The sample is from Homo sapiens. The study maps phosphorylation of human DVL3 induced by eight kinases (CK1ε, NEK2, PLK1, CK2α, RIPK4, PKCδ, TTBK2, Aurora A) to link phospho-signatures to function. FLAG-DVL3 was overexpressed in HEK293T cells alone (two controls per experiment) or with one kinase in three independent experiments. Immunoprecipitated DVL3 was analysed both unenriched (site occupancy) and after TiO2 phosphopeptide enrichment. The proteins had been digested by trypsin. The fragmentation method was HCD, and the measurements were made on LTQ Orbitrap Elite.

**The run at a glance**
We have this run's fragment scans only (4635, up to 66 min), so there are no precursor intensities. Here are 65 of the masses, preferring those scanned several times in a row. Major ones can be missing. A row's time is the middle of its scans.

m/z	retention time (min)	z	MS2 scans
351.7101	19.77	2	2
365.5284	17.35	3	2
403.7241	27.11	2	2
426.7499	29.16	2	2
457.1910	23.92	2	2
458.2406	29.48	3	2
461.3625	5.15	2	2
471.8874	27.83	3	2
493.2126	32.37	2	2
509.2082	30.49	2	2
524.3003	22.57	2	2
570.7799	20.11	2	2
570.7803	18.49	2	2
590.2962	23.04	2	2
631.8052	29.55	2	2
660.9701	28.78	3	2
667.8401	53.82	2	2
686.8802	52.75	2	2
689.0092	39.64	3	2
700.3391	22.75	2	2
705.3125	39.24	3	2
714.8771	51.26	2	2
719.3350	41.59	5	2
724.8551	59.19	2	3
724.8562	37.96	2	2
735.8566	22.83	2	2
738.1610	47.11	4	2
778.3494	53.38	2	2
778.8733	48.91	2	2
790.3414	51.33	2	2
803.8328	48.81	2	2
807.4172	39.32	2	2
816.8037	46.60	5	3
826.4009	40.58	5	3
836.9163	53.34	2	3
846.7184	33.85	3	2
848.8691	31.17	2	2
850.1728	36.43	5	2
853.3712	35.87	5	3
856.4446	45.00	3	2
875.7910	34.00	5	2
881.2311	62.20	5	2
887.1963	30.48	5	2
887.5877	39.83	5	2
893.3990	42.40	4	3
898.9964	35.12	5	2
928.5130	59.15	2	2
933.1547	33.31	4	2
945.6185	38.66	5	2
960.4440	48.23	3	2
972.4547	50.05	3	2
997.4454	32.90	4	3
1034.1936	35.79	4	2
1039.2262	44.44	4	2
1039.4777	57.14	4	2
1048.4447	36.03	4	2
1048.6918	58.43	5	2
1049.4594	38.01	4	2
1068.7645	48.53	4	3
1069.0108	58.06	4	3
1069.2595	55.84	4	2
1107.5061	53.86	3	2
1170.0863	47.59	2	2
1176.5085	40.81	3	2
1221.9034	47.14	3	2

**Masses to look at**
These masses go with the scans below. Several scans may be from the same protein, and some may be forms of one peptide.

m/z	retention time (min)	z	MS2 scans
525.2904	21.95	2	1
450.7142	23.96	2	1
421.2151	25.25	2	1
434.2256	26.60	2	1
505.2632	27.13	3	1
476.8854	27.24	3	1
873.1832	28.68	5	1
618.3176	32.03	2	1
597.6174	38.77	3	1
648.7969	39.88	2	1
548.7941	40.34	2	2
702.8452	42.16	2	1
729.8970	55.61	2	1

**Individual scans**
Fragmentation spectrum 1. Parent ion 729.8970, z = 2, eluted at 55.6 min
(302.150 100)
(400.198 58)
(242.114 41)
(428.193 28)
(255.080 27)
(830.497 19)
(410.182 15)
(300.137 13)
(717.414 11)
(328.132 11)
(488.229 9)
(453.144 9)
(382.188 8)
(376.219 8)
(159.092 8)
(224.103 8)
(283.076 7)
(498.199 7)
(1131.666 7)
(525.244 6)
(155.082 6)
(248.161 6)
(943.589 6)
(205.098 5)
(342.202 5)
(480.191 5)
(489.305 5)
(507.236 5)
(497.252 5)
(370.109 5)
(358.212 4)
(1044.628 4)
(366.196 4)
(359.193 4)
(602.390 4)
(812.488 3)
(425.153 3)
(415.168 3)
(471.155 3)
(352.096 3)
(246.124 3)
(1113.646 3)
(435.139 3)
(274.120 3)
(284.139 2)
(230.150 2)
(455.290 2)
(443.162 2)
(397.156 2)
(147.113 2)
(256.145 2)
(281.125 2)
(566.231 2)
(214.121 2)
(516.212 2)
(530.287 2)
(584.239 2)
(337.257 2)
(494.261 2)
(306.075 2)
Peptide: C[+125.0477]VSTLLDLIQTK
Certainty: high, 90%
Identified fragments: 147.113 y1, 230.150 y2-H2O, 248.161 y2, 300.137 a2, 328.132 b2, 342.202 internal-LLD, 358.212 y3-H2O, 359.193 y3-NH3, 376.219 y3, 397.156 b3-H2O, 415.168 b3, 455.290 internal-LLDL, 489.305 y4, 498.199 b4-H2O, 516.212 b4, 602.390 y5, 717.414 y6, 812.488 y7-H2O, 830.497 y7, 943.589 y8, 1044.628 y9, 1113.646 y10-H2O, 1131.666 y10

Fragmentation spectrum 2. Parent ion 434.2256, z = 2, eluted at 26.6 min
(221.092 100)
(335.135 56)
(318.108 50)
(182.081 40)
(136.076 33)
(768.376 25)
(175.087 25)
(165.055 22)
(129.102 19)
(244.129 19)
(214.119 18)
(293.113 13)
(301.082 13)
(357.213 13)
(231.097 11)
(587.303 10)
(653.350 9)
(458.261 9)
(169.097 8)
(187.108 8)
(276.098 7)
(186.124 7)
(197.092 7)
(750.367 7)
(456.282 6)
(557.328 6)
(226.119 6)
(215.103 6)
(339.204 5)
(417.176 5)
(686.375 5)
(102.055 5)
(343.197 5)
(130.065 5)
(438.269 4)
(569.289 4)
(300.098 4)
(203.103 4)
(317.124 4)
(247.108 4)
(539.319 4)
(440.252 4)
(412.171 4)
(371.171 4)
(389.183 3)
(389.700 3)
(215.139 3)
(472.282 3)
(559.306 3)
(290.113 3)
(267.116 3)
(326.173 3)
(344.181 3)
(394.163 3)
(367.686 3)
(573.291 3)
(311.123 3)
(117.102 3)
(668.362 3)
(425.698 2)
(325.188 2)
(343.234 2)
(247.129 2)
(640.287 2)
Peptide: VDKITEY
Certainty: very high, 99%
Identified fragments: 102.055 Imm-E, 136.076 Imm-Y, 182.081 y1, 187.108 a2, 197.092 b2-H2O, 215.103 b2, 293.113 y2-H2O, 311.123 y2, 325.188 b3-H2O, 326.173 b3-NH3, 343.197 b3, 343.234 internal-KIT, 344.181 internal-ITE, 357.213 internal-DKI, 394.163 y3-H2O, 412.171 y3, 438.269 b4-H2O, 456.282 b4, 458.261 internal-DKIT, 539.319 b5-H2O, 557.328 b5, 653.350 y5, 668.362 b6-H2O, 686.375 b6, 750.367 y6-H2O, 768.376 y6

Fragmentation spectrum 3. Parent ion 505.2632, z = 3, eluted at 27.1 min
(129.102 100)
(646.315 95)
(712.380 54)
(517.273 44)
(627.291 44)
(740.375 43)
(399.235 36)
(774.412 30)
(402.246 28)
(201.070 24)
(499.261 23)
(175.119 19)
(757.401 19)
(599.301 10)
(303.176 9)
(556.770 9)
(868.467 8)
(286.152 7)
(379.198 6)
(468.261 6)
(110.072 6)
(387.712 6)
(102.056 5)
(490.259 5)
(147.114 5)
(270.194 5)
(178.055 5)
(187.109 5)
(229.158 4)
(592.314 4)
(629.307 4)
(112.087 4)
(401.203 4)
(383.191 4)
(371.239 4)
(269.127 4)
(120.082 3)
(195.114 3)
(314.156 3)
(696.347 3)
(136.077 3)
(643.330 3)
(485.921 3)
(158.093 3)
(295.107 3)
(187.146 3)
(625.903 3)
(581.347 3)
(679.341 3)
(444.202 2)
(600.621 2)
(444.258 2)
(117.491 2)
Peptide: RLEC[+125.0477]LKEDVQR
Certainty: high, 90%
Identified fragments: 102.056 Imm-E, 112.087 Imm-R-NH3, 158.093 y1-NH3, 175.119 y1, 270.194 b2, 286.152 y2-NH3, 303.176 y2, 371.239 a3, 379.198 y6-NH3++, 387.712 y6++, 399.235 b3, 402.246 y3, 490.259 b7-H2O++, 499.261 b7++, 517.273 y4, 556.770 b8++, 599.301 a4, 627.291 b4, 646.315 y5, 679.341 y10++, 712.380 a5, 740.375 b5, 774.412 y6, 868.467 b6

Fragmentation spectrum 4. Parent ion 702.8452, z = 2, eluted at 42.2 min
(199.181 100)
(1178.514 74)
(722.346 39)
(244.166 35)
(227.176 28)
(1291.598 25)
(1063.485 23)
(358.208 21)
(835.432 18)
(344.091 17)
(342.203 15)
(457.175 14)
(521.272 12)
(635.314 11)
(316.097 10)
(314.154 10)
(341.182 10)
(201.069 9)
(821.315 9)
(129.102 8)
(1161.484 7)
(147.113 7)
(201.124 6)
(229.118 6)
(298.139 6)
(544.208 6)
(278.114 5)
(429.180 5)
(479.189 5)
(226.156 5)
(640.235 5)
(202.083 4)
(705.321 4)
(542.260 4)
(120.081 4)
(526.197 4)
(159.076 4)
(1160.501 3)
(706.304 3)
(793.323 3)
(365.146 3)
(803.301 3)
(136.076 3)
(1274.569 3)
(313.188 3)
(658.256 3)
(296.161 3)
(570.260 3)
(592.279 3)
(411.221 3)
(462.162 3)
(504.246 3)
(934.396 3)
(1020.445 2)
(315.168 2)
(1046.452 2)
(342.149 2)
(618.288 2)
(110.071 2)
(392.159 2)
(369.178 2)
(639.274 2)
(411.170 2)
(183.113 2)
Peptide: ILDC[+125.0477]LSNYNPK
Certainty: high, 90%
Identified fragments: 129.102 y1-H2O, 136.076 Imm-Y, 147.113 y1, 183.113 internal-LS-H2O, 199.181 a2, 201.124 internal-LS, 202.083 internal-SN, 226.156 y2-H2O, 227.176 b2, 229.118 internal-LD, 244.166 y2, 278.114 internal-NY, 314.154 internal-C[+125.0477]L-CO, 315.168 internal-LSN, 316.097 internal-DC[+125.0477]-CO, 341.182 y3-NH3, 342.149 internal-C[+125.0477]L, 342.203 b3, 344.091 internal-DC[+125.0477], 358.208 y3, 365.146 internal-SNY, 392.159 internal-NYN, 411.170 internal-C[+125.0477]LS-H2O, 429.180 internal-C[+125.0477]LS, 457.175 internal-LDC[+125.0477], 479.189 internal-SNYN, 504.246 y4-NH3, 521.272 y4, 542.260 a4, 544.208 internal-DC[+125.0477]LS, 570.260 b4, 618.288 y5-NH3, 635.314 y5, 705.321 y6-NH3, 722.346 y6, 835.432 y7, 1046.452 y8-NH3, 1063.485 y8, 1160.501 y9-H2O, 1161.484 y9-NH3, 1178.514 y9, 1274.569 y10-NH3, 1291.598 y10

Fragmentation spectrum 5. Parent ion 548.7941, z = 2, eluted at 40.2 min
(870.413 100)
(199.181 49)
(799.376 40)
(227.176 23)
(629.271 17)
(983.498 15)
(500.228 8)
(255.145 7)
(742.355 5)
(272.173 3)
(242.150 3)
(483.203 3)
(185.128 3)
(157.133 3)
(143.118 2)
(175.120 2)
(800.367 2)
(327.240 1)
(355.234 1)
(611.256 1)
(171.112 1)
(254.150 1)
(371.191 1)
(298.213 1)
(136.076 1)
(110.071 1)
Peptide: LLAGIEC[+125.0477]PR
Certainty: high, 90%
Identified fragments: 143.118 internal-GI-CO, 157.133 internal-LA-CO, 171.112 internal-GI, 175.120 y1, 185.128 internal-LA, 199.181 a2, 227.176 b2, 242.150 internal-LAG, 255.145 y2-NH3, 272.173 y2, 298.213 b3, 327.240 a4, 355.234 b4, 371.191 internal-AGIE, 483.203 y3-NH3, 500.228 y3, 611.256 y4-H2O, 629.271 y4, 742.355 y5, 799.376 y6, 870.413 y7, 983.498 y8

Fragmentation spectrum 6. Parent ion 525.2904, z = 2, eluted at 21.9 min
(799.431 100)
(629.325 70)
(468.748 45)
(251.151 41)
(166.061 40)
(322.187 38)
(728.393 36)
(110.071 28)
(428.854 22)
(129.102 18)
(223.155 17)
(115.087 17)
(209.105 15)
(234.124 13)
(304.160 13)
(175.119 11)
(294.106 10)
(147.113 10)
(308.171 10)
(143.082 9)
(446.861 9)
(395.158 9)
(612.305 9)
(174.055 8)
Peptide: IHAVPVEER
Certainty: very high, 99%
Identified fragments: 110.071 Imm-H, 175.119 y1, 209.105 internal-HA, 223.155 a2, 251.151 b2, 304.160 y2, 308.171 internal-HAV, 322.187 b3, 468.748 y8++, 629.325 y5, 728.393 y6, 799.431 y7

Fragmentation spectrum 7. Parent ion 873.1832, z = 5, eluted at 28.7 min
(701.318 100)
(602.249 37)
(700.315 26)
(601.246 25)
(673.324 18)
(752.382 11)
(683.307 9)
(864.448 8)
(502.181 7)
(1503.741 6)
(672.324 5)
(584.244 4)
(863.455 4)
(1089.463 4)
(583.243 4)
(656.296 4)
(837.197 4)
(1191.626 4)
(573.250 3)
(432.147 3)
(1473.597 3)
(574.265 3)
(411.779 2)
Peptide: none found

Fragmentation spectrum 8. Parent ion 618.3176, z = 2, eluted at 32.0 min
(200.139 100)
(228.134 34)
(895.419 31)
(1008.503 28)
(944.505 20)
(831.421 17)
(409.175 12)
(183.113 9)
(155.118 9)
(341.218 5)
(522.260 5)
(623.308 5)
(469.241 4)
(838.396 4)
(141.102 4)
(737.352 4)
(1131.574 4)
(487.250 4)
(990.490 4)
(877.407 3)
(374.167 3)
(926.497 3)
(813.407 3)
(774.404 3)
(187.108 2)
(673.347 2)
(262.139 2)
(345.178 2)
Peptide: NILGTNTIM[Oxidation]DK
Certainty: very high, 99%
Identified fragments: 200.139 a2, 228.134 b2, 262.139 y2, 341.218 b3, 345.178 y3-CH4SO, 374.167 internal-GTNT, 409.175 y3, 522.260 y4, 623.308 y5, 673.347 y6-CH4SO, 737.352 y6, 774.404 y7-CH4SO, 831.421 y8-CH4SO, 838.396 y7, 877.407 y8-H2O, 895.419 y8, 944.505 y9-CH4SO, 990.490 y9-H2O, 1008.503 y9

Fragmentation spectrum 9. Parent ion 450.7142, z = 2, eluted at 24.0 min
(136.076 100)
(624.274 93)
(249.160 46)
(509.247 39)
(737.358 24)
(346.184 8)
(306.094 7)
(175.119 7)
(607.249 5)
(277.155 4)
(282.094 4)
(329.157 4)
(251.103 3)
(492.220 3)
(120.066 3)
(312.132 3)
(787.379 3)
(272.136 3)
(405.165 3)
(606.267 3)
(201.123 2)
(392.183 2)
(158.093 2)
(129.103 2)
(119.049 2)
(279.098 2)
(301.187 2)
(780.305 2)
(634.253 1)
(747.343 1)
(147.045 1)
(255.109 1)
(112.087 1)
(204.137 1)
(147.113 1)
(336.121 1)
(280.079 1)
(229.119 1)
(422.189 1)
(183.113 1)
Peptide: YIDYGNR
Certainty: very high, 99%
Identified fragments: 112.087 Imm-R-NH3, 136.076 Imm-Y, 158.093 y1-NH3, 175.119 y1, 201.123 internal-ID-CO, 229.119 internal-ID, 249.160 a2, 251.103 internal-DY-CO, 272.136 y2-NH3, 277.155 b2, 279.098 internal-DY, 329.157 y3-NH3, 336.121 internal-DYG, 346.184 y3, 392.183 b3, 492.220 y4-NH3, 509.247 y4, 606.267 y5-H2O, 607.249 y5-NH3, 624.274 y5, 737.358 y6

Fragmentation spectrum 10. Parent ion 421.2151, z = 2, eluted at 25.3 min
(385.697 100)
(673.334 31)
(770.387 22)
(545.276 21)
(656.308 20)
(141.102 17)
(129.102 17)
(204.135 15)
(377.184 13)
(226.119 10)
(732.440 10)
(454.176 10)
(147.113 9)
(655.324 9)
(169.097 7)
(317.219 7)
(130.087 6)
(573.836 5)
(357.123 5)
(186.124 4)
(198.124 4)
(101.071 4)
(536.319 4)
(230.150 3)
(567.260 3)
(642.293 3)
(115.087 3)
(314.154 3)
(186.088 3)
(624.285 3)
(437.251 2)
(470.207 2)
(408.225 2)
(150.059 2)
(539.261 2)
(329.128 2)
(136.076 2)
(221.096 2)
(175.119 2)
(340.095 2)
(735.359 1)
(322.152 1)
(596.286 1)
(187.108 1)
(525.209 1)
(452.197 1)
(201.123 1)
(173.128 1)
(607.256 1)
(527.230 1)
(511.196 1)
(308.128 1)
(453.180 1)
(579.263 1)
Peptide: APQC[+125.0477]LGK
Certainty: high, 90%
Identified fragments: 101.071 Imm-Q, 129.102 y1-H2O, 130.087 y1-NH3, 141.102 a2, 147.113 y1, 169.097 b2, 186.124 y2-H2O, 187.108 y2-NH3, 198.124 internal-PQ-CO, 204.135 y2, 226.119 internal-PQ, 317.219 y3, 329.128 internal-QC[+125.0477]-CO, 357.123 internal-QC[+125.0477], 377.184 y6-NH3++, 385.697 y6++, 454.176 internal-PQC[+125.0477], 470.207 internal-QC[+125.0477]L, 525.209 b4, 527.230 internal-QC[+125.0477]LG, 545.276 y4, 567.260 internal-PQC[+125.0477]L, 624.285 internal-PQC[+125.0477]LG, 656.308 y5-NH3, 673.334 y5, 770.387 y6

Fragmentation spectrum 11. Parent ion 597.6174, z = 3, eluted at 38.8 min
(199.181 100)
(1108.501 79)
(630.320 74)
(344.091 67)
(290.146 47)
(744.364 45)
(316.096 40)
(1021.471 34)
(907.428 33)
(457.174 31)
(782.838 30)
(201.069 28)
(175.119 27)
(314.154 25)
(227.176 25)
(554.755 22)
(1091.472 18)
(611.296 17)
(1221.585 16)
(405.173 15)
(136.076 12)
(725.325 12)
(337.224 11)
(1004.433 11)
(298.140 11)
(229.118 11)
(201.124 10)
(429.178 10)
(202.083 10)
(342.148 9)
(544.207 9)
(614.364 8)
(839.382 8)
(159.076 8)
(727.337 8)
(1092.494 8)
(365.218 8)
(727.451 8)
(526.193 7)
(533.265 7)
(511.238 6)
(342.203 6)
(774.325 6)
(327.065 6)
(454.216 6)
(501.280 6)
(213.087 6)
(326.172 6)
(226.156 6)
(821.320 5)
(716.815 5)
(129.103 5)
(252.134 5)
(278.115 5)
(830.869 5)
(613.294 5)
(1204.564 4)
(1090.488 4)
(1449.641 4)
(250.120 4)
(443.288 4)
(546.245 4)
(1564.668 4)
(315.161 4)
Relative to scan 4, this peptide measures about 386.15 Da heavier. The peaks in common include scan 4's b2 and b3. Shifted by that mass: scan 4's y1 to 533.265 (y4 here), y2 to 630.320 (y5 here), y3 to 744.364 (y6 here), y4 to 907.428 (y7 here), y5 to 1021.471 (y8 here).
Peptide: ILDC[+125.0477]LSNYNPKDDR
Certainty: high, 90%
Identified fragments: 136.076 Imm-Y, 175.119 y1, 199.181 a2, 201.124 internal-LS, 202.083 internal-SN, 226.156 internal-PK, 227.176 b2, 229.118 internal-LD, 250.120 internal-NY-CO, 278.115 internal-NY, 290.146 y2, 314.154 internal-C[+125.0477]L-CO, 316.096 internal-DC[+125.0477]-CO, 342.148 internal-C[+125.0477]L, 342.203 b3, 344.091 internal-DC[+125.0477], 405.173 y3, 429.178 internal-C[+125.0477]LS, 454.216 y7++, 457.174 internal-LDC[+125.0477], 511.238 y8++, 533.265 y4, 544.207 internal-DC[+125.0477]LS, 546.245 y9-NH3++, 554.755 y9++, 611.296 y10++, 613.294 y5-NH3, 630.320 y5, 716.815 y11-NH3++, 725.325 y11++, 727.337 y6-NH3, 744.364 y6, 774.325 y12-NH3++, 782.838 y12++, 830.869 y13-NH3++, 839.382 y13++, 907.428 y7, 1021.471 y8, 1090.488 y9-H2O, 1091.472 y9-NH3, 1108.501 y9, 1204.564 y10-NH3, 1221.585 y10, 1449.641 y11, 1564.668 y12

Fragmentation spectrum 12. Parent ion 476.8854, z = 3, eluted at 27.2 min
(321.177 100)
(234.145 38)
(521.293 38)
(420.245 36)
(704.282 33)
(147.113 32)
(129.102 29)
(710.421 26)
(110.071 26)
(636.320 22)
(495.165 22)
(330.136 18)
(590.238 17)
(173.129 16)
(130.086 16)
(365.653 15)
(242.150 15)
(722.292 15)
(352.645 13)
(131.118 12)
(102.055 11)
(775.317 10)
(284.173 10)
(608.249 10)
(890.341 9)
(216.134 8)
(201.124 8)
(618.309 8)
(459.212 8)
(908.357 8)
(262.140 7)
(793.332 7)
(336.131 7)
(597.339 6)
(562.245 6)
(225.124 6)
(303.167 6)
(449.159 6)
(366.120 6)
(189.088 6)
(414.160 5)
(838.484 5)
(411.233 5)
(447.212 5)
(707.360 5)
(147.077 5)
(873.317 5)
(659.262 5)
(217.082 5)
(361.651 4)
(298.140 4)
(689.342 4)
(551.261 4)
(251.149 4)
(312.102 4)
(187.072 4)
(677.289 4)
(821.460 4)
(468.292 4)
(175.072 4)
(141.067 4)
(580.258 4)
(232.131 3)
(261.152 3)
Peptide: EC[+125.0477]HLNADTVSSK
Certainty: high, 90%
Identified fragments: 102.055 a1, 110.071 Imm-H, 129.102 y1-H2O, 130.086 y1-NH3, 147.077 internal-SS-CO, 147.113 y1, 173.129 internal-TV-CO, 175.072 internal-SS, 187.072 internal-AD, 189.088 internal-DT-CO, 201.124 internal-TV, 216.134 y2-H2O, 217.082 internal-DT, 234.145 y2, 251.149 internal-HL, 261.152 y5++, 303.167 y3-H2O, 321.177 y3, 352.645 b5-H2O++, 361.651 b5++, 420.245 y4, 495.165 b3, 521.293 y5, 580.258 a4, 590.238 b4-H2O, 608.249 b4, 618.309 y6-H2O, 636.320 y6, 689.342 y7-H2O, 704.282 b5-H2O, 707.360 y7, 722.292 b5, 775.317 b6-H2O, 793.332 b6, 890.341 b7-H2O, 908.357 b7

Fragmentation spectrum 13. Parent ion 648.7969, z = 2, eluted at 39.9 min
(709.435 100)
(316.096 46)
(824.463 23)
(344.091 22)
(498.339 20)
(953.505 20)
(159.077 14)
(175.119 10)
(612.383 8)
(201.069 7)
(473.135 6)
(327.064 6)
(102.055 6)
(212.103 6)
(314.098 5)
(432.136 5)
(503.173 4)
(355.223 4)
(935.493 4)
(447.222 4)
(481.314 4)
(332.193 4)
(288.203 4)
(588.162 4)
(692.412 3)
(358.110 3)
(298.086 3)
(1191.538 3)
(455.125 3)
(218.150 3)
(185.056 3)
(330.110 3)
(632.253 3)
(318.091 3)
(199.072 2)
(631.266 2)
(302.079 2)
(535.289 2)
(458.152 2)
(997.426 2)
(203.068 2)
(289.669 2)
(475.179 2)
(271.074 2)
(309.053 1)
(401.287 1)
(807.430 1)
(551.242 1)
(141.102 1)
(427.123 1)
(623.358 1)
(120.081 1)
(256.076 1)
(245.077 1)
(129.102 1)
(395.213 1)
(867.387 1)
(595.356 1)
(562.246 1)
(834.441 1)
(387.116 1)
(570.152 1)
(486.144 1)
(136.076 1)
Peptide: DC[+125.0477]EDPNPLIR
Certainty: high, 90%
Identified fragments: 102.055 Imm-E, 175.119 y1, 212.103 internal-PN, 245.077 internal-ED, 288.203 y2, 316.096 a2, 344.091 b2, 355.223 y6++, 401.287 y3, 455.125 b3-H2O, 473.135 b3, 481.314 y4-NH3, 498.339 y4, 570.152 b4-H2O, 588.162 b4, 595.356 y5-NH3, 612.383 y5, 692.412 y6-NH3, 709.435 y6, 807.430 y7-NH3, 824.463 y7, 935.493 y8-H2O, 953.505 y8

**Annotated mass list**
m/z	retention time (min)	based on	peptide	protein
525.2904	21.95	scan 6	IHAVPVEER	HNRNPUL2
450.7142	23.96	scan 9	YIDYGNR	SND1
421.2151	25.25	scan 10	APQC[+125.0477]LGK	HNRNPU
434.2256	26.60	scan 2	VDKITEY	AP2B1 (or a close relative)
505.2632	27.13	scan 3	RLEC[+125.0477]LKEDVQR	CDC5L
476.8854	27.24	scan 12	EC[+125.0477]HLNADTVSSK	AP2B1
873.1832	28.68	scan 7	unassigned	-
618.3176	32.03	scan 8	NILGTNTIM[Oxidation]DK	HNRNPU
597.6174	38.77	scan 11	ILDC[+125.0477]LSNYNPKDDR	AP2B1
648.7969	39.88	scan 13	DC[+125.0477]EDPNPLIR	AP2B1 (or a close relative)
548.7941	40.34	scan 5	LLAGIEC[+125.0477]PR	SND1
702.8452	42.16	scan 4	ILDC[+125.0477]LSNYNPK	AP2B1
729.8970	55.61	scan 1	C[+125.0477]VSTLLDLIQTK	AP2B1 (or a close relative)

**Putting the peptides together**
- Scans 1, 2, 4, 11, 12 and 13: 6 peptides of AP-2 complex subunit beta (AP2B1, P63010). These scans cover residues 94-103, 115-121, 222-235, 391-402 and 856-867 of its 937 residues. 3 of the peptides could also come from a close relative.
- Scans 5 and 9: 2 peptides of Staphylococcal nuclease domain-containing protein 1 (SND1, Q7KZF4). These scans cover residues 554-562 and 763-769 of its 910 residues.
- Scans 8 and 10: 2 peptides of Heterogeneous nuclear ribonucleoprotein U (HNRNPU, Q00839). These scans cover residues 526-536 and 559-565 of its 825 residues.